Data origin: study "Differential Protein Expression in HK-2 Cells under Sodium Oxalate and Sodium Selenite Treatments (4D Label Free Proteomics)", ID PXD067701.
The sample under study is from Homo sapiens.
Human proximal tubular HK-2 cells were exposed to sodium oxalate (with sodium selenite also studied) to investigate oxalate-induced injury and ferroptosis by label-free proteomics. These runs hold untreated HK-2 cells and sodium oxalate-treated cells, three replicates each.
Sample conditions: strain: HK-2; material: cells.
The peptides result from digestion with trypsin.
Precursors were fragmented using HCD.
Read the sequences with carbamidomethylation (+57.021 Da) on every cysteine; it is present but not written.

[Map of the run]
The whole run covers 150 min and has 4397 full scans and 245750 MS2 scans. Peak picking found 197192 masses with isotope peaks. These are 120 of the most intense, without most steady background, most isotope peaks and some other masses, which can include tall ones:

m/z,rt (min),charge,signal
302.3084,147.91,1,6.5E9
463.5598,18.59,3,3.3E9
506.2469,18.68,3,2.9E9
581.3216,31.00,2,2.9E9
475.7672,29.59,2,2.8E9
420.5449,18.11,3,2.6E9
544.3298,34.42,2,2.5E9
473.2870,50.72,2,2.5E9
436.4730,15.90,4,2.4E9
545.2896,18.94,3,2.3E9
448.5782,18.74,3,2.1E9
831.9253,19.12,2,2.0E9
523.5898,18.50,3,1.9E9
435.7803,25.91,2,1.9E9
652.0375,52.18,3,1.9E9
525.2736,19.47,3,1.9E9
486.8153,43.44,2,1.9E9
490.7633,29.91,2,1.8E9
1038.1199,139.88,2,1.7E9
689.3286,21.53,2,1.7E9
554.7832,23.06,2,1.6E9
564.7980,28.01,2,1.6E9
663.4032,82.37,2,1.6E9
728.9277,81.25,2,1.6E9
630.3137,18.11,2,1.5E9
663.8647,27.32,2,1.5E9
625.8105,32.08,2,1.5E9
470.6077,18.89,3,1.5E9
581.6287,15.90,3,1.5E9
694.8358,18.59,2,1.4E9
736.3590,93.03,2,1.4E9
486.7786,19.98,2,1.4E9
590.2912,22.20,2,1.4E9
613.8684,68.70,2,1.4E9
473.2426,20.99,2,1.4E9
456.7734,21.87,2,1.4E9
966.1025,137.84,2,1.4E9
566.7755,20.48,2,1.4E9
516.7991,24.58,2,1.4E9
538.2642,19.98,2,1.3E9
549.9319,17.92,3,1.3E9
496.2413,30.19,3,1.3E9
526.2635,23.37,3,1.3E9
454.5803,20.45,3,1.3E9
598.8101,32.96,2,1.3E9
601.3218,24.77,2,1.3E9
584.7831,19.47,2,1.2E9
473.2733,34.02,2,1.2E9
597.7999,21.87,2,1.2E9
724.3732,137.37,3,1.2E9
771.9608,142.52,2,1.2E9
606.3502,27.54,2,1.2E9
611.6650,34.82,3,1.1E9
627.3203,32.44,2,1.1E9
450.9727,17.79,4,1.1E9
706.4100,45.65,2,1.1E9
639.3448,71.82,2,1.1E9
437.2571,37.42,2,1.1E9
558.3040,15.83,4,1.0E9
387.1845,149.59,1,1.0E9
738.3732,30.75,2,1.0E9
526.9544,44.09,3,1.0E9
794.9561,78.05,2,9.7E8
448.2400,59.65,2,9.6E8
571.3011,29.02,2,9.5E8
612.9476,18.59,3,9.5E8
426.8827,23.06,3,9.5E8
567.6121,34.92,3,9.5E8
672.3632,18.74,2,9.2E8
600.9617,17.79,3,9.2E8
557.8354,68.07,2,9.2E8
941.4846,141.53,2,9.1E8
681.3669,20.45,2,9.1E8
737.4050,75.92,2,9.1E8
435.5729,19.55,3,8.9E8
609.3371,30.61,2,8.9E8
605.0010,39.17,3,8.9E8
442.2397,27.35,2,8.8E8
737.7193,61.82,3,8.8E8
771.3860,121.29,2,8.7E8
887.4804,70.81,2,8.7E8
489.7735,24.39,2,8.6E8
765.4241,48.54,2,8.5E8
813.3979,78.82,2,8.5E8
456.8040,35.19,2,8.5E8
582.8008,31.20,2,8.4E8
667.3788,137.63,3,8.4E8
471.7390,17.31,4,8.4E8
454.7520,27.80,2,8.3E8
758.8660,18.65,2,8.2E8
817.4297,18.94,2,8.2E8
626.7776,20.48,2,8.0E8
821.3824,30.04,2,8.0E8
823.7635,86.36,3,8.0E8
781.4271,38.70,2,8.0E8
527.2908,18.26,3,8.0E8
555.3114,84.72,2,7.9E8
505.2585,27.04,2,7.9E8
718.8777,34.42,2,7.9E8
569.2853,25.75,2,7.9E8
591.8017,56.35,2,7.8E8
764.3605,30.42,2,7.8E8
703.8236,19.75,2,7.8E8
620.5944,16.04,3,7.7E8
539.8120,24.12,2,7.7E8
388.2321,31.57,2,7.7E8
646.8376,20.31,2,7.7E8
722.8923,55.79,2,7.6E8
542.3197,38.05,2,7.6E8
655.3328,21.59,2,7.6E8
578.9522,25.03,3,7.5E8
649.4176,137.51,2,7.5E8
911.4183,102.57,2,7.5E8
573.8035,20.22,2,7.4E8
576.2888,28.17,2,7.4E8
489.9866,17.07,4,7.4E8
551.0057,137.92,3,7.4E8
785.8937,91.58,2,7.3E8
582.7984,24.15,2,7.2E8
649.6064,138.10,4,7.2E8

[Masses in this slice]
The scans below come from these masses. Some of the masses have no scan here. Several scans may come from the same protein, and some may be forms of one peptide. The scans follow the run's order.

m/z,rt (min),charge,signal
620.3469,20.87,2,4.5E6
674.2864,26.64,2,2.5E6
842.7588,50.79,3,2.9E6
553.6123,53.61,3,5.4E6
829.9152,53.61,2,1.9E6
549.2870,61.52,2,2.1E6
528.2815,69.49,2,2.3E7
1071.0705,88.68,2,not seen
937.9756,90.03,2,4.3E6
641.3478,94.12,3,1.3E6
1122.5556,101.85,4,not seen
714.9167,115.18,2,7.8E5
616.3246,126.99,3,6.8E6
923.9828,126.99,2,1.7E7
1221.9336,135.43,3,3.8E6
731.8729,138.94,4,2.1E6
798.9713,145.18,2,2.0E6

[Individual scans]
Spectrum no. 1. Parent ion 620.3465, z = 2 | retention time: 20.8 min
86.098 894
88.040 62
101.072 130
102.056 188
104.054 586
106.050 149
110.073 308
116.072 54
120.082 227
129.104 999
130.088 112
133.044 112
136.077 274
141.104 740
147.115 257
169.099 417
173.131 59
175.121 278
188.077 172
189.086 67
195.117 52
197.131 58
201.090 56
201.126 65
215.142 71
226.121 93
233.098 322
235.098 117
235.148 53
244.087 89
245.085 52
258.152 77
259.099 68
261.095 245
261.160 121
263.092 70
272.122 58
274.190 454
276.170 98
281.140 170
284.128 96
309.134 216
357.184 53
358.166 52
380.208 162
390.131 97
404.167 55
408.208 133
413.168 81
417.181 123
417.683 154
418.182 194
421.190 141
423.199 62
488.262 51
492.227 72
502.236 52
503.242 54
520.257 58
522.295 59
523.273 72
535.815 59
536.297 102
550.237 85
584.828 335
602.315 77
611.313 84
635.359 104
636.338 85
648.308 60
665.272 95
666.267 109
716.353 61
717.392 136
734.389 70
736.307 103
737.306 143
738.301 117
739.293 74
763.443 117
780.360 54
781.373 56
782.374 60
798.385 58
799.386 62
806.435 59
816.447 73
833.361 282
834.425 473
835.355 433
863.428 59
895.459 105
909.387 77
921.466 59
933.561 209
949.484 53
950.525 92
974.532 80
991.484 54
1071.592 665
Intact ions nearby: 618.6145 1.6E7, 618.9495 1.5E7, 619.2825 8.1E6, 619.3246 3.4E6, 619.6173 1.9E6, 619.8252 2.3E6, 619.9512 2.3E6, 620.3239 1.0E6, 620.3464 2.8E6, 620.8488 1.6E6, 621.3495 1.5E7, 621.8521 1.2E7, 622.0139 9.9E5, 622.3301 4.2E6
Proposed peptide: APPGTVTQVDVR
Reliability: near certain
Source protein: Epidermal growth factor receptor kinase substrate 8 (EPS8, Q12929)
Ions assigned: 88.040 is imm. D, 101.072 is imm. Q, 141.104 is a2, 169.099 is b2, 175.121 is y1, 274.190 is y2, 536.297 is y10²⁺, 584.828 is y11²⁺, 717.392 is y6, 734.389 is b8-H2O, 816.447 is y7, 834.425 is b9-NH3, 949.484 is b10-NH3, 974.532 is y9, 1071.592 is y10

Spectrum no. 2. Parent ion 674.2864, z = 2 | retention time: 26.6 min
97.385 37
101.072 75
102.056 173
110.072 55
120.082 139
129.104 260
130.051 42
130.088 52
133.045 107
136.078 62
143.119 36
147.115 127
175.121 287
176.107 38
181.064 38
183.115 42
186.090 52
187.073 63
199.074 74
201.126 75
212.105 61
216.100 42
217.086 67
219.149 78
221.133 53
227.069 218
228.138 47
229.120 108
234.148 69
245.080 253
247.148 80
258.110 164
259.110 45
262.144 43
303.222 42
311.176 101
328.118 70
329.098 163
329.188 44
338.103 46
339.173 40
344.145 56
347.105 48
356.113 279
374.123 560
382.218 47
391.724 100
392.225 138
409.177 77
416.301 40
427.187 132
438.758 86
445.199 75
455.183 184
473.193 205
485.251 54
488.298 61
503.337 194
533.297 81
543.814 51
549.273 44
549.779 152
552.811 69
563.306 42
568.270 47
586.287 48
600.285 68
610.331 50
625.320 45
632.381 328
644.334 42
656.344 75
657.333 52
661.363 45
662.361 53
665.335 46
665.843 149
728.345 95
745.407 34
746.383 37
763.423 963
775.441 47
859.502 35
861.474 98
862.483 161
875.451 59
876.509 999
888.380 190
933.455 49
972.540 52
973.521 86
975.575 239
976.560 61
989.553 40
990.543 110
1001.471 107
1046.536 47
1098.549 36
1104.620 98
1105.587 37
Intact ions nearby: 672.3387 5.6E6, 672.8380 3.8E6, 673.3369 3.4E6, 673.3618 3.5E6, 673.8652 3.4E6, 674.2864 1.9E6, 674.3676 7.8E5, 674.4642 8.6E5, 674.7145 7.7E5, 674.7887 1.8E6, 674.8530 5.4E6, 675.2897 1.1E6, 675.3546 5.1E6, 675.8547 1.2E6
Proposed peptide: EGCLCQDFYR
Reliability: very likely
Source protein: Cleavage and polyadenylation specificity factor subunit 2 (CPSF2, Q9P2I0)
Ions assigned: 101.072 is imm. Q, 102.056 is a1, 120.082 is imm. F, 133.045 is imm. C(cam), 136.078 is imm. Y, 175.121 is y1, 187.073 is b2, 329.098 is b3-H2O, 347.105 is b3, 485.251 is y3, 600.285 is y4, 728.345 is y5, 888.380 is y6, 1001.471 is y7

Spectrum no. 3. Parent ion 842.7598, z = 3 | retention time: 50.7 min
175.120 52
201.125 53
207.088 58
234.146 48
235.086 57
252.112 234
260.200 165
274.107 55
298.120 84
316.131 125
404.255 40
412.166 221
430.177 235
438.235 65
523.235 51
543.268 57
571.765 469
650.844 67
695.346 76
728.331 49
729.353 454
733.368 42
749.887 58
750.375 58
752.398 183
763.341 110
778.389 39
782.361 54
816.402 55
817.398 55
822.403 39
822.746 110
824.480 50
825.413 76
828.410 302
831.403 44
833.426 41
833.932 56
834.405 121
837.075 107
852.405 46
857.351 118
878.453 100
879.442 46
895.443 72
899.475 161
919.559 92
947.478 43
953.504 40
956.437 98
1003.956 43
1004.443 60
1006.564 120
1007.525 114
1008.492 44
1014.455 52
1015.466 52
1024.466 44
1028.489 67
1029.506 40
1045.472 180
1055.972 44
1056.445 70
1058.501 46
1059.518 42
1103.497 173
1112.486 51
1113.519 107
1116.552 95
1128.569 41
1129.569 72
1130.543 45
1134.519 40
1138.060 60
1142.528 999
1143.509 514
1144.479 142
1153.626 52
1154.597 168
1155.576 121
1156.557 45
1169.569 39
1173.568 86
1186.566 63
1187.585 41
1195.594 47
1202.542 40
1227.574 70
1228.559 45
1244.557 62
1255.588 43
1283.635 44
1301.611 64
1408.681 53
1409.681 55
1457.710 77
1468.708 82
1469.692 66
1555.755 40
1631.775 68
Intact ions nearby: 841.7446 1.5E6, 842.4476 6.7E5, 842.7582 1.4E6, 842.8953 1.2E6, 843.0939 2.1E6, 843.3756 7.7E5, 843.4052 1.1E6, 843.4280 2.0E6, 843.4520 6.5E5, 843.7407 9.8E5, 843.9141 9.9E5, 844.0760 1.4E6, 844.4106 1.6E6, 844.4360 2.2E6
Proposed peptide: HNGTGGK(+43.01)SIYGEKFEDENFILK
Reliability: long shot
Source protein: Peptidyl-prolyl cis-trans isomerase A (PPIA, P62937), if the peptide is right
Ions assigned: 235.086 is b2-NH3, 252.112 is b2, 260.200 is y2, 782.361 is b8, 816.402 is y13²⁺, 837.075 is p-NH3³⁺, 878.453 is y7, 895.443 is b9, 1003.956 is b18²⁺, 1058.501 is b10, 1129.569 is y20-NH3²⁺, 1138.060 is y20²⁺, 1186.566 is y21-NH3²⁺, 1244.557 is b12, 1468.708 is y12, 1631.775 is y13

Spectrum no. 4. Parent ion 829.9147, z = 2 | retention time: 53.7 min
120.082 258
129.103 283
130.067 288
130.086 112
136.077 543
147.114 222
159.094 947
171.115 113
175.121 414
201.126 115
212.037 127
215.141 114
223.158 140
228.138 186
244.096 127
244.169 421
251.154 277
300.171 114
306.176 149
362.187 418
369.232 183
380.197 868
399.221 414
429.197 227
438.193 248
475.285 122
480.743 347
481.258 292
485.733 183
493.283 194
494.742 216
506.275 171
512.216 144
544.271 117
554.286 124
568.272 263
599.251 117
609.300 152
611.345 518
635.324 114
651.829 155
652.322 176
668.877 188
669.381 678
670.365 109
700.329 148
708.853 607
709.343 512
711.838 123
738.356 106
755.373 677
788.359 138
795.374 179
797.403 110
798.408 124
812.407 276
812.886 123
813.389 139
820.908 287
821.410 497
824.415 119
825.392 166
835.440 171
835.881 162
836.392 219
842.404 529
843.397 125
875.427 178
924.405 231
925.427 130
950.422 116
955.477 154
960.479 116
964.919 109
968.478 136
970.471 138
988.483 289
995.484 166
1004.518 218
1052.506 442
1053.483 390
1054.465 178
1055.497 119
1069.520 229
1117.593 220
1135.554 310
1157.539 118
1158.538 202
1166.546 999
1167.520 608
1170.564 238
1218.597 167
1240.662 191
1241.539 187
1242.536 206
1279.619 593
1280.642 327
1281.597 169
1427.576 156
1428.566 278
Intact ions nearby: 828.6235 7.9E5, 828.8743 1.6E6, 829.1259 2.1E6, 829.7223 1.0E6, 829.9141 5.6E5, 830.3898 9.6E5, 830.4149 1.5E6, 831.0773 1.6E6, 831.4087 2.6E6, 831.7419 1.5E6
Proposed peptide: EIHLNGCSLEMLSR
Reliability: near certain
Source protein: Cleavage and polyadenylation specificity factor subunit 2 (CPSF2, Q9P2I0)
Ions assigned: 175.121 is y1, 215.141 is a2, 362.187 is b3-H2O, 380.197 is b3, 493.283 is b4, 506.275 is y4, 568.272 is b10-H2O²⁺, 635.324 is y5, 700.329 is y12-NH3²⁺, 708.853 is y12²⁺, 820.908 is p-H2O²⁺, 821.410 is p-NH3²⁺, 835.440 is y7, 995.484 is y8, 1052.506 is y9, 1135.554 is b10-H2O, 1166.546 is y10, 1279.619 is y11

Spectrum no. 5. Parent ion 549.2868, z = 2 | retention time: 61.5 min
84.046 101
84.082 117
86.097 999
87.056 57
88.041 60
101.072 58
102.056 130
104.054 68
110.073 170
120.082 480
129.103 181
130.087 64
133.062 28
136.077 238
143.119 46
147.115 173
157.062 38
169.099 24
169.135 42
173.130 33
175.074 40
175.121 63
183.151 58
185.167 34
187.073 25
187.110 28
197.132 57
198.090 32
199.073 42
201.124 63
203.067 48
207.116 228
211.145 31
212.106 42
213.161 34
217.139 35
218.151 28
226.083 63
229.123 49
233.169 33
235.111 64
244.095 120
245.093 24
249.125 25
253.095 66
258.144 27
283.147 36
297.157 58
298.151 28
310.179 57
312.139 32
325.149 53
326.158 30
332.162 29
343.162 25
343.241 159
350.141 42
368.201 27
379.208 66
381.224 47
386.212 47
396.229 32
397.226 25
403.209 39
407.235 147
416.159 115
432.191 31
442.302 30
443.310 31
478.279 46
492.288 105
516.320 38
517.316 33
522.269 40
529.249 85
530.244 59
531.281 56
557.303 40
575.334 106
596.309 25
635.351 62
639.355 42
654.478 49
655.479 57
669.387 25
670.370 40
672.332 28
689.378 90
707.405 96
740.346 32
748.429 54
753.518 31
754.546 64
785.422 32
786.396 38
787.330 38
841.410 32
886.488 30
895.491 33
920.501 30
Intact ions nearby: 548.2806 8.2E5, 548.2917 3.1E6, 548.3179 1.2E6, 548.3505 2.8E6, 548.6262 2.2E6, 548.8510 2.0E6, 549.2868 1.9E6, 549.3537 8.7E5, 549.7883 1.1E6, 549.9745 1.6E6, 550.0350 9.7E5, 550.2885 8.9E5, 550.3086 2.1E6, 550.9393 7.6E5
Proposed peptide: SDFLLDPYK
Reliability: likely
Source protein: Tyrosine-protein kinase BAZ1B (BAZ1B, Q9UIG0), if the peptide is right
Ions assigned: 84.082 is imm. K-NH3, 86.097 is imm. L/I, 88.041 is imm. D, 120.082 is imm. F, 129.103 is y1-H2O, 130.087 is y1-NH3, 136.077 is imm. Y, 147.115 is y1, 175.074 is a2, 203.067 is b2, 310.179 is y2, 350.141 is b3, 407.235 is y3, 522.269 is y4, 635.351 is y5, 748.429 is y6, 895.491 is y7

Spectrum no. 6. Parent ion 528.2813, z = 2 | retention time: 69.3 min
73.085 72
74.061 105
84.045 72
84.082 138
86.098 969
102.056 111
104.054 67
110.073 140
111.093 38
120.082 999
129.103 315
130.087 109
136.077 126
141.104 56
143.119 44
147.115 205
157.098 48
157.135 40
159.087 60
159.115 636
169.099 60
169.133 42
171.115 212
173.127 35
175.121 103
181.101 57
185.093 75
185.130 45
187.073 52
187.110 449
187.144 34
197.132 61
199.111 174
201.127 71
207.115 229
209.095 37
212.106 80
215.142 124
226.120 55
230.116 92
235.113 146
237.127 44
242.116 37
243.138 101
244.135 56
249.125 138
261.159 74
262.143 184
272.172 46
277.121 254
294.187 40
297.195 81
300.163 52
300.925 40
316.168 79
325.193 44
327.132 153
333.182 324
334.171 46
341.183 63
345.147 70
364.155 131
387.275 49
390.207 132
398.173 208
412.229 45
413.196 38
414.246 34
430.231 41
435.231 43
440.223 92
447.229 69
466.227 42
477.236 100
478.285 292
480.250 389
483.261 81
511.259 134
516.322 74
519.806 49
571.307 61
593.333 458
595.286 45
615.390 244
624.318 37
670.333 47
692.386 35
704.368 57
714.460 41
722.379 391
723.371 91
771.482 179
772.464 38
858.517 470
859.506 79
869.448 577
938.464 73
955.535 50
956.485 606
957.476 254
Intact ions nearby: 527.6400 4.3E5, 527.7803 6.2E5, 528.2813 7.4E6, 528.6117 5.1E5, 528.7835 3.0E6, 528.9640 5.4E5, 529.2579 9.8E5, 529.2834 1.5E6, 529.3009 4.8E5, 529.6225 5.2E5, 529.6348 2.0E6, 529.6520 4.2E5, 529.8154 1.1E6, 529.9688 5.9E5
Proposed peptide: VSFELFADK
Reliability: near certain
Source protein: Peptidyl-prolyl cis-trans isomerase A (PPIA, P62937)
Ions assigned: 84.045 is imm. E-H2O, 84.082 is imm. K-NH3, 86.098 is imm. L/I, 102.056 is imm. E, 120.082 is imm. F, 129.103 is y1-H2O, 130.087 is y1-NH3, 147.115 is y1, 159.115 is a2, 169.099 is b2-H2O, 187.073 is int(AD), 187.110 is b2, 207.115 is int(SF-CO), 215.142 is int(EL-CO), 235.113 is int(SF), 243.138 is int(EL), 244.135 is y2-H2O, 249.125 is int(FE-CO), 262.143 is y2, 277.121 is int(FE), 316.168 is b3-H2O, 333.182 is y3, 364.155 is int(SFE), 390.207 is int(FEL), 435.231 is y7²⁺, 447.229 is int(LFAD), 477.236 is int(SFEL), 480.250 is y4, 593.333 is y5, 704.368 is y6-H2O, 722.379 is y6, 723.371 is b6, 869.448 is y7, 938.464 is y8-H2O, 956.485 is y8

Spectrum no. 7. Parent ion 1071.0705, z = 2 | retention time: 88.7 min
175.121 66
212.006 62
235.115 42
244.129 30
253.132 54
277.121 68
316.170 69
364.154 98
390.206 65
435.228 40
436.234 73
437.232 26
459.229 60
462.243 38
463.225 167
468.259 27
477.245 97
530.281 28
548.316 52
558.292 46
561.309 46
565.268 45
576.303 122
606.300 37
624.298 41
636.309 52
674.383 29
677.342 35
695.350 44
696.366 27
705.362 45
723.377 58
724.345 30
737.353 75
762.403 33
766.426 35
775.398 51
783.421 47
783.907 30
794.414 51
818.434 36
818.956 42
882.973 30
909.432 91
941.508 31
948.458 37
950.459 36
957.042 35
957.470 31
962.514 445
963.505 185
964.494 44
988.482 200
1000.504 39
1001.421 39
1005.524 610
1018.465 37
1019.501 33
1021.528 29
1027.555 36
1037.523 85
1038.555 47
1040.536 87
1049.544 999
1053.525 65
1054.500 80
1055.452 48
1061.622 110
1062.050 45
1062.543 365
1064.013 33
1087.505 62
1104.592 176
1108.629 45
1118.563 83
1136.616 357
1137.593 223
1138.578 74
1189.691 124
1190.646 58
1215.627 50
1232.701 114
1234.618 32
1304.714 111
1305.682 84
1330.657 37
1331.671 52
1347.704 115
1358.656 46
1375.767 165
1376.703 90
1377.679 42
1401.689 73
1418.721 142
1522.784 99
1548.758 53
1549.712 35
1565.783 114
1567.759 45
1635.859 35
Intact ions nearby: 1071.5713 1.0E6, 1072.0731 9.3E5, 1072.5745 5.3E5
Against scan 6, this peptide measures about 1085.58 Da heavier. The peaks in common include that scan's b6. Shifted by that mass: that scan's y1 to 1232.701 (y10 here), y2 to 1347.704 (y11 here).
Proposed peptide: VSFELFADKVPK(+43.01)TAENFR
Reliability: very likely
Source protein: Peptidyl-prolyl cis-trans isomerase A (PPIA, P62937)
Ions assigned: 175.121 is y1, 316.170 is b3-H2O, 364.154 is int(SFE), 390.206 is int(FEL), 435.228 is a4, 436.234 is y3, 463.225 is b4, 548.316 is a5, 558.292 is b5-H2O, 565.268 is y4, 576.303 is b5, 636.309 is y5, 705.362 is b6-H2O, 723.377 is b6, 737.353 is y6, 783.421 is y13²⁺, 794.414 is b7, 909.432 is b8, 988.482 is y8-NH3, 1005.524 is y8, 1019.501 is b9-H2O, 1021.528 is y17²⁺, 1037.523 is b9, 1062.050 is p-H2O²⁺, 1062.543 is p-NH3²⁺, 1104.592 is y9, 1136.616 is b10, 1215.627 is b11-H2O, 1232.701 is y10, 1330.657 is y11-NH3, 1331.671 is y11-NH3 13C, 1347.704 is y11, 1401.689 is y12-NH3, 1418.721 is y12, 1548.758 is y13-NH3, 1565.783 is y13

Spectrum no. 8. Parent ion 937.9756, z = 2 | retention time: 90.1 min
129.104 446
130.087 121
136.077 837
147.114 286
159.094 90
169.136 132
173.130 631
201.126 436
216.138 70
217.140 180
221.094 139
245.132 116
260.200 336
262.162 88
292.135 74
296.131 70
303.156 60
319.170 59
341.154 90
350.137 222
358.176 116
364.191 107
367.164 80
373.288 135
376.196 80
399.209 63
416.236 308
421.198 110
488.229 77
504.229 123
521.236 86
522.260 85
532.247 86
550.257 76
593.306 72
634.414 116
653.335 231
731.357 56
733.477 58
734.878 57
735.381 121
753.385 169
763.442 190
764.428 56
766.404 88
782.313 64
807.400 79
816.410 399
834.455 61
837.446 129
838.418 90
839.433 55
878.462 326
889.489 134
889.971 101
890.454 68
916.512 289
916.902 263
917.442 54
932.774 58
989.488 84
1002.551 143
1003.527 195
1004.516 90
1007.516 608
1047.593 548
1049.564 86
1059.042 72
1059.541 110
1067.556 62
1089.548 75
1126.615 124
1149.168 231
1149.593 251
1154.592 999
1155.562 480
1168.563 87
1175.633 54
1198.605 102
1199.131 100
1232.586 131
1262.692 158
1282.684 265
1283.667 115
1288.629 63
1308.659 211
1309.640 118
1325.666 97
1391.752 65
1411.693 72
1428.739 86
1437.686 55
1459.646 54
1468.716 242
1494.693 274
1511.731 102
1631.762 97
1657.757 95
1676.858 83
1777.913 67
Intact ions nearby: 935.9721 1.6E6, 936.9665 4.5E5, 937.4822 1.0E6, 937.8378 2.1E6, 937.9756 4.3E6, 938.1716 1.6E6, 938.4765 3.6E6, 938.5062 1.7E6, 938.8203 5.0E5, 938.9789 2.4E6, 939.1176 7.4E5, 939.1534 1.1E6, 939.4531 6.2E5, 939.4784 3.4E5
Proposed peptide: no confident match

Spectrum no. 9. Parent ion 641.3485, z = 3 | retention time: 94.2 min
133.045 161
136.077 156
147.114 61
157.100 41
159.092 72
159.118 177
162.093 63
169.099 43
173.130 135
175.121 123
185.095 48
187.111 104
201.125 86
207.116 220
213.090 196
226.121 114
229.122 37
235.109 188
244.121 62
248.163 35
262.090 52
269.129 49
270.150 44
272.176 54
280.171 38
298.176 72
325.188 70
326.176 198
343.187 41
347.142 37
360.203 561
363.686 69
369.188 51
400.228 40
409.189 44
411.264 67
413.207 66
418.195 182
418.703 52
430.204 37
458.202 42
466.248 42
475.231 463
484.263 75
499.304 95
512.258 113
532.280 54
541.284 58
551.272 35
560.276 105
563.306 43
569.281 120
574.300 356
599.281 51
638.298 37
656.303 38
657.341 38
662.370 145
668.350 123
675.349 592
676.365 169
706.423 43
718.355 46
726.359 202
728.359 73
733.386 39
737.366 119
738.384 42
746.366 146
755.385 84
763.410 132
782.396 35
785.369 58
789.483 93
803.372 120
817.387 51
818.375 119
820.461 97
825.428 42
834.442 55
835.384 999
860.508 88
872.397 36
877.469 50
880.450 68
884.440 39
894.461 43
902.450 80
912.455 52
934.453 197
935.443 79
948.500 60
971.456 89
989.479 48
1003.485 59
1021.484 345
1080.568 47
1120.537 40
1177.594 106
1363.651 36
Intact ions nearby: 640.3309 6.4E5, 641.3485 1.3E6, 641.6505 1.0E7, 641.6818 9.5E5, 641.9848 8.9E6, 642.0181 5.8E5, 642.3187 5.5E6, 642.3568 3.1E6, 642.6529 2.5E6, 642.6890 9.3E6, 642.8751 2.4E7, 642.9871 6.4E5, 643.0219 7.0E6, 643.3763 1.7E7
Proposed peptide: PSLLITDSFNATYVQPR
Reliability: very likely
Source protein: Cleavage and polyadenylation specificity factor subunit 2 (CPSF2, Q9P2I0)
Ions assigned: 136.077 is imm. Y, 157.100 is a2, 175.121 is y1, 185.095 is b2, 272.176 is y2, 280.171 is b3-H2O, 298.176 is b3, 400.228 is y3, 411.264 is b4, 466.248 is y8-NH3²⁺, 499.304 is y4, 662.370 is y5, 763.410 is y6, 834.442 is y7, 948.500 is y8

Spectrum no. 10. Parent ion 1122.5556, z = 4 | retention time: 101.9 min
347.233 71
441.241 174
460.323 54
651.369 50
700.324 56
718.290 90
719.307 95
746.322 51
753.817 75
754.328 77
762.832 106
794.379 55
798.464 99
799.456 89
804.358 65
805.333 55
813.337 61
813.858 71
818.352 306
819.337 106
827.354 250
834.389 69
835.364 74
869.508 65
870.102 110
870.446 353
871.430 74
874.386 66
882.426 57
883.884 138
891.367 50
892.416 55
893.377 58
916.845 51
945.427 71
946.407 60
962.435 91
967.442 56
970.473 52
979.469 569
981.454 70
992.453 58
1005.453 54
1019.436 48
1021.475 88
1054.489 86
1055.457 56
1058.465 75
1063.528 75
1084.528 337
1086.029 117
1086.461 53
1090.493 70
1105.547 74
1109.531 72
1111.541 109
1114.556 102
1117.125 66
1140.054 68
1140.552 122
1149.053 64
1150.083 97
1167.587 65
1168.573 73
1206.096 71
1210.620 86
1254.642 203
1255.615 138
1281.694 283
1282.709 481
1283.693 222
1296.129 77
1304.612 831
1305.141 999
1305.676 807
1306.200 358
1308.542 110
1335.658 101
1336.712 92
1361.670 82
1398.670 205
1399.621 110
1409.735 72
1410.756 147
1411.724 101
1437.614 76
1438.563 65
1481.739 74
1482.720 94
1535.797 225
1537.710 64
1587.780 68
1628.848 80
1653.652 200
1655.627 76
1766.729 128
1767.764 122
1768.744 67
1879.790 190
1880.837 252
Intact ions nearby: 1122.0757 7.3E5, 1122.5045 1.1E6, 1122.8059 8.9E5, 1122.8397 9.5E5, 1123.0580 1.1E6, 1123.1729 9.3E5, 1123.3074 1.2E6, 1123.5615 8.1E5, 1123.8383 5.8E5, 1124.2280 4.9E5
Proposed peptide: SLFGDDEKETGEESEIIPTLEPLPPHEVPGHQSVFMNEPR
Reliability: very likely
Source protein: Cleavage and polyadenylation specificity factor subunit 2 (CPSF2, Q9P2I0)
Ions assigned: 651.369 is int(PTLEPL), 719.307 is b13²⁺, 753.817 is b14-H2O²⁺, 762.832 is b14²⁺, 818.352 is b15-H2O²⁺, 827.354 is b15²⁺, 870.102 is y23³⁺, 874.386 is b8-H2O, 882.426 is y15²⁺, 883.884 is b16²⁺, 892.416 is b8, 962.435 is y8-NH3, 970.473 is y17-H2O²⁺, 979.469 is y8, 1084.528 is y19²⁺, 1090.493 is y9-NH3, 1140.054 is y20-H2O²⁺, 1140.552 is y20-NH3²⁺, 1149.053 is y20²⁺, 1296.129 is y23-NH3²⁺, 1305.141 is b24-H2O²⁺, 1308.542 is b12, 1361.670 is y36³⁺, 1398.670 is y12, 1437.614 is b13, 1653.652 is b15, 1766.729 is b16

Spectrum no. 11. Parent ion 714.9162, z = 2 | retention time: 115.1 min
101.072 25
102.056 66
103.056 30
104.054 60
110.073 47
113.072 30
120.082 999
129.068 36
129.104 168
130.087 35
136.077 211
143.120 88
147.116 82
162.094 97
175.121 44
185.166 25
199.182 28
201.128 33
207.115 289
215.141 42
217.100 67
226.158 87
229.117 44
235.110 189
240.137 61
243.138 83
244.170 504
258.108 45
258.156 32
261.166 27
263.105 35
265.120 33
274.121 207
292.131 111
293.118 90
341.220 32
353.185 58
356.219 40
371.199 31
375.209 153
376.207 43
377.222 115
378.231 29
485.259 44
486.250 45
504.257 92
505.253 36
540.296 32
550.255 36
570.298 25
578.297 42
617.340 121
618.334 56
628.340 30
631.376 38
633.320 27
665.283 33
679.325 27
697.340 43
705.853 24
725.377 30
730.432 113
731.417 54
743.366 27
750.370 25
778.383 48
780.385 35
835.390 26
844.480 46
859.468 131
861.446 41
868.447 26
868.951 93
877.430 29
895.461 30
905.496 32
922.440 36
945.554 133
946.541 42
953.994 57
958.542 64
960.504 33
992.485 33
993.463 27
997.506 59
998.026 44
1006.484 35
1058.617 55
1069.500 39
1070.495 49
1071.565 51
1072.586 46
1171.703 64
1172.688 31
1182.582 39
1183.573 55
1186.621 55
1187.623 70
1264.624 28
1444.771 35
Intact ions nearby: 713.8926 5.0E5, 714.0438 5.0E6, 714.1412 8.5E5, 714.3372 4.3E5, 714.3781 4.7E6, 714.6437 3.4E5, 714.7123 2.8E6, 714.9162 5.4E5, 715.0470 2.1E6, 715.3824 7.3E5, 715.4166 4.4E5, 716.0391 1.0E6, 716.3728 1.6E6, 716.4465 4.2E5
Proposed peptide: EQLLTNVLETLR
Reliability: likely
Source protein: Cleavage and polyadenylation specificity factor subunit 2 (CPSF2, Q9P2I0), if the peptide is right
Ions assigned: 102.056 is a1, 175.121 is y1, 258.108 is b2, 353.185 is b3-H2O, 371.199 is b3, 631.376 is y5, 730.432 is y6, 844.480 is y7, 945.554 is y8, 1058.617 is y9, 1171.703 is y10

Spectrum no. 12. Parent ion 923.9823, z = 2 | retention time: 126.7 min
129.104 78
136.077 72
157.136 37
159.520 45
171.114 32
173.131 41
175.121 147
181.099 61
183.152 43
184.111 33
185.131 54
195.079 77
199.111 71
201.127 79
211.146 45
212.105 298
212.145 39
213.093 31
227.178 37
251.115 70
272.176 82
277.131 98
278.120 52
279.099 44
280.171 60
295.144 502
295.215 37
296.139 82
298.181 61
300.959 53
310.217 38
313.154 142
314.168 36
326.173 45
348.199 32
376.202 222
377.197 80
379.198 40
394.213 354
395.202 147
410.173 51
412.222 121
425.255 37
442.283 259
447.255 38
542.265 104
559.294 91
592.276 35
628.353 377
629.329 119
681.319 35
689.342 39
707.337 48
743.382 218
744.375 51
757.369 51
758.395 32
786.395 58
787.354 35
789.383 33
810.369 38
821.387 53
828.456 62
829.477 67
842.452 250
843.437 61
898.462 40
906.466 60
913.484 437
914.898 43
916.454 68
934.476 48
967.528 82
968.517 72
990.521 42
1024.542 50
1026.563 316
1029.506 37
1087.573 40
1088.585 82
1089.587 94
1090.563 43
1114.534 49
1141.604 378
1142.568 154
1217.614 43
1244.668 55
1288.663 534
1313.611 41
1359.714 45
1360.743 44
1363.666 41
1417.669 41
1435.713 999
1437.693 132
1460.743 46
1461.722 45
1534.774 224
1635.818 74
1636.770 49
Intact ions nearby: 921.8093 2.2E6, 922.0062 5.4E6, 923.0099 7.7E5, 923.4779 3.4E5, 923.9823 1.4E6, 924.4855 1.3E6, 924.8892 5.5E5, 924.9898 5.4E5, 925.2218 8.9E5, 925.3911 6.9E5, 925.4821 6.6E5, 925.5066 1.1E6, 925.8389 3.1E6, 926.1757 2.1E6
Proposed peptide: NPTVFFDIAVDGEPLGR
Reliability: near certain
Source protein: Peptidyl-prolyl cis-trans isomerase A (PPIA, P62937)
Ions assigned: 157.136 is int(IA-CO), 171.114 is int(AV), 173.131 is int(TV-CO), 175.121 is y1, 181.099 is int(PT-H2O), 183.152 is int(PL-CO), 184.111 is a2, 185.131 is int(IA), 195.079 is b2-NH3, 199.111 is int(PT), 201.127 is int(TV), 211.146 is int(PL), 212.105 is b2, 280.171 is int(PTV-H2O), 295.144 is b3-H2O, 298.181 is int(PTV), 313.154 is b3, 394.213 is b4-H2O, 395.202 is b4-NH3, 410.173 is int(FFD), 412.222 is b4, 425.255 is y4-NH3, 442.283 is y4, 542.265 is b5-NH3, 559.294 is b5, 628.353 is y6, 689.342 is b6-NH3, 743.382 is y7, 821.387 is b7, 842.452 is y8, 913.484 is y9, 916.454 is b8-H2O, 934.476 is b8, 1026.563 is y10, 1087.573 is b10-NH3, 1141.604 is y11, 1288.663 is y12, 1435.713 is y13, 1534.774 is y14, 1635.818 is y15

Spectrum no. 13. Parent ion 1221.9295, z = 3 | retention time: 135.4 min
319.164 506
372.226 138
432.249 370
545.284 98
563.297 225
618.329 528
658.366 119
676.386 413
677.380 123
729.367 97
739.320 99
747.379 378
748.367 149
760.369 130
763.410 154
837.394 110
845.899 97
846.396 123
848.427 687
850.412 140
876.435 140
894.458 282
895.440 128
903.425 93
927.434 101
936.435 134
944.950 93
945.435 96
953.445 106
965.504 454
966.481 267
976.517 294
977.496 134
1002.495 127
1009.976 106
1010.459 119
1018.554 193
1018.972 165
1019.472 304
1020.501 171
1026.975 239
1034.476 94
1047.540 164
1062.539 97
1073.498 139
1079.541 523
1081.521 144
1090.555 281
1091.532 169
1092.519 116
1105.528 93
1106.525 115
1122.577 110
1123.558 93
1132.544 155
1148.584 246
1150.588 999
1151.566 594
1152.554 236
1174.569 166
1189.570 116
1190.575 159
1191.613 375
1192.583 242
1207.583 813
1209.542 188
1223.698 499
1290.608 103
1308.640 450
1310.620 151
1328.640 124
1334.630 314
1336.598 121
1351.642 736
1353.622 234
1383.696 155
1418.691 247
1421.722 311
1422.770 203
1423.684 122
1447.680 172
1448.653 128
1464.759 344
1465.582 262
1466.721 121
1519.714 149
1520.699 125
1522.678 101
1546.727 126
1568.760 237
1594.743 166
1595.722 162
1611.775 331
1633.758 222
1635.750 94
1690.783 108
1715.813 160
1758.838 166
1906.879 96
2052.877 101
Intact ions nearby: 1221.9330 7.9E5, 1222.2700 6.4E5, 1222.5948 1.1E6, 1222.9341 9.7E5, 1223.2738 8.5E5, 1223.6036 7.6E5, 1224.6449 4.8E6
Proposed peptide: no reliable match

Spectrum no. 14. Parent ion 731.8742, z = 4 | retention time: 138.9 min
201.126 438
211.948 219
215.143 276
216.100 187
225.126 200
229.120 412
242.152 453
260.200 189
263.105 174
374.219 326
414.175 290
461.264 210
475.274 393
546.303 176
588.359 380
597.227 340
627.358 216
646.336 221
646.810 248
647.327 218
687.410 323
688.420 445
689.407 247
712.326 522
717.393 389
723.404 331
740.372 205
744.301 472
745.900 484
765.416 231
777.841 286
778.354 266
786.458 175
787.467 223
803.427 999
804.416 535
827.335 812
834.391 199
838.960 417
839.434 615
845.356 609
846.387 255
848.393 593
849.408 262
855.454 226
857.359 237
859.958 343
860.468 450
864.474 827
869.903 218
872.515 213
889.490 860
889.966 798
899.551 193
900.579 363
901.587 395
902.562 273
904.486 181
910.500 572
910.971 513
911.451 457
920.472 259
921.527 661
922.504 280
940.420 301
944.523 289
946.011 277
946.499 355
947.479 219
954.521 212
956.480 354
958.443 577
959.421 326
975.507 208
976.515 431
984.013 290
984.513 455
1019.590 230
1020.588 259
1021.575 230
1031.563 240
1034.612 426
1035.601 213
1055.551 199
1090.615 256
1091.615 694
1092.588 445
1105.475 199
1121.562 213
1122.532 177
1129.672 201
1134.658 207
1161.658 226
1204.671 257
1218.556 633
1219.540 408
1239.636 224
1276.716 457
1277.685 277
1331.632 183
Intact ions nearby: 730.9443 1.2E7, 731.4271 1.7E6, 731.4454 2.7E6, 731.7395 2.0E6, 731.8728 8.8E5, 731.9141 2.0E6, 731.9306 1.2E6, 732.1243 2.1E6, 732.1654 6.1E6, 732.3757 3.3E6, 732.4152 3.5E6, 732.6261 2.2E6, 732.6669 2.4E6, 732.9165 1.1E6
Proposed peptide: HNTEDFTLFTLDDVDAAFDKIQQLK
Reliability: near certain
Source protein: Cleavage and polyadenylation specificity factor subunit 2 (CPSF2, Q9P2I0)
Ions assigned: 260.200 is y2, 414.175 is b7-H2O²⁺, 597.227 is b5, 744.301 is b6, 745.900 is y13²⁺, 827.335 is b7-H2O, 845.356 is b7, 846.387 is b22³⁺, 859.958 is y15²⁺, 872.515 is y7, 940.420 is b8-H2O, 958.443 is b8, 975.507 is y17-NH3²⁺, 984.013 is y17²⁺, 984.513 is y17²⁺ 13C, 1019.590 is y8, 1020.588 is y8 13C, 1031.563 is y18-H2O²⁺, 1090.615 is y9, 1105.475 is b9, 1161.658 is y10

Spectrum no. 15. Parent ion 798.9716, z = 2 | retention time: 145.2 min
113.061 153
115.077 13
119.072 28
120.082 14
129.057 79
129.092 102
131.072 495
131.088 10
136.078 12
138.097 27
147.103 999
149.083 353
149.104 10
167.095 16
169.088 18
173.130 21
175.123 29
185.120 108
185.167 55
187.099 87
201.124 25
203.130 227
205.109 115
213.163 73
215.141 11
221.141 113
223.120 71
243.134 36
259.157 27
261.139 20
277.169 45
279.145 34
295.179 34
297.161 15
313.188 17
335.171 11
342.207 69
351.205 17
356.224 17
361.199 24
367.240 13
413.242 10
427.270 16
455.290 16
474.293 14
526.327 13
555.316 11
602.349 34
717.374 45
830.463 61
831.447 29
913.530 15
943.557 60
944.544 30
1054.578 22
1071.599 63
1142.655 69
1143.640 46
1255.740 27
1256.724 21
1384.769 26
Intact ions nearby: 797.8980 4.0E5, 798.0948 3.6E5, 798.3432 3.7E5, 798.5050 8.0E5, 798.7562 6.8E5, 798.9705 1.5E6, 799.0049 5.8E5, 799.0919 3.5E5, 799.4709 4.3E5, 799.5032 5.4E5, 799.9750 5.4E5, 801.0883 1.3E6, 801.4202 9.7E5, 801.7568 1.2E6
Proposed peptide: VLELAQLLDQIWR
Reliability: very likely
Source protein: Cleavage and polyadenylation specificity factor subunit 2 (CPSF2, Q9P2I0)
Ions assigned: 175.123 is y1, 185.167 is a2, 213.163 is b2, 342.207 is b3, 361.199 is y2, 455.290 is b4, 474.293 is y3, 526.327 is b5, 602.349 is y4, 717.374 is y5, 830.463 is y6, 943.557 is y7, 1054.578 is y8-NH3, 1071.599 is y8, 1142.655 is y9, 1255.740 is y10, 1384.769 is y11

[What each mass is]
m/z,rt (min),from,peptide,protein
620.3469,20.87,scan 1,APPGTVTQVDVR,EPS8
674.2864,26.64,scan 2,EGCLCQDFYR,CPSF2
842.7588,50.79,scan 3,HNGTGGK(+43.01)SIYGEKFEDENFILK (only a guess),"PPIA, if the peptide is right"
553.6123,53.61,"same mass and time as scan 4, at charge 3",EIHLNGCSLEMLSR,CPSF2
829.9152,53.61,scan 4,EIHLNGCSLEMLSR,CPSF2
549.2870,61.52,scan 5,SDFLLDPYK (uncertain),"BAZ1B, if the peptide is right"
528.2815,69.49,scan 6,VSFELFADK,PPIA
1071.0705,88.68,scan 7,VSFELFADKVPK(+43.01)TAENFR,PPIA
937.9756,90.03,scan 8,unknown,-
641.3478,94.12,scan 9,PSLLITDSFNATYVQPR,CPSF2
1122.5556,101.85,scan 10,SLFGDDEKETGEESEIIPTLEPLPPHEVPGHQSVFMNEPR,CPSF2
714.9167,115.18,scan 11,EQLLTNVLETLR (uncertain),"CPSF2, if the peptide is right"
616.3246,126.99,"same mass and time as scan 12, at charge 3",NPTVFFDIAVDGEPLGR,PPIA
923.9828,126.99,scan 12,NPTVFFDIAVDGEPLGR,PPIA
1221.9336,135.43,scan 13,unknown,-
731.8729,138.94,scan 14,HNTEDFTLFTLDDVDAAFDKIQQLK,CPSF2
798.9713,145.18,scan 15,VLELAQLLDQIWR,CPSF2

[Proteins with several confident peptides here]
- Scans 2, 4, 9, 10, 14 and 15: 6 peptides of Cleavage and polyadenylation specificity factor subunit 2 (CPSF2, Q9P2I0). These scans cover residues 106-130, 181-211, 243-255, 681-720 and 761-770 of its 782 residues. Scan 11 may belong here too.
- Scans 6, 7 and 12: 3 peptides of Peptidyl-prolyl cis-trans isomerase A (PPIA, P62937). These scans cover residues 3-37 of its 165 residues. Scan 3 may belong here too.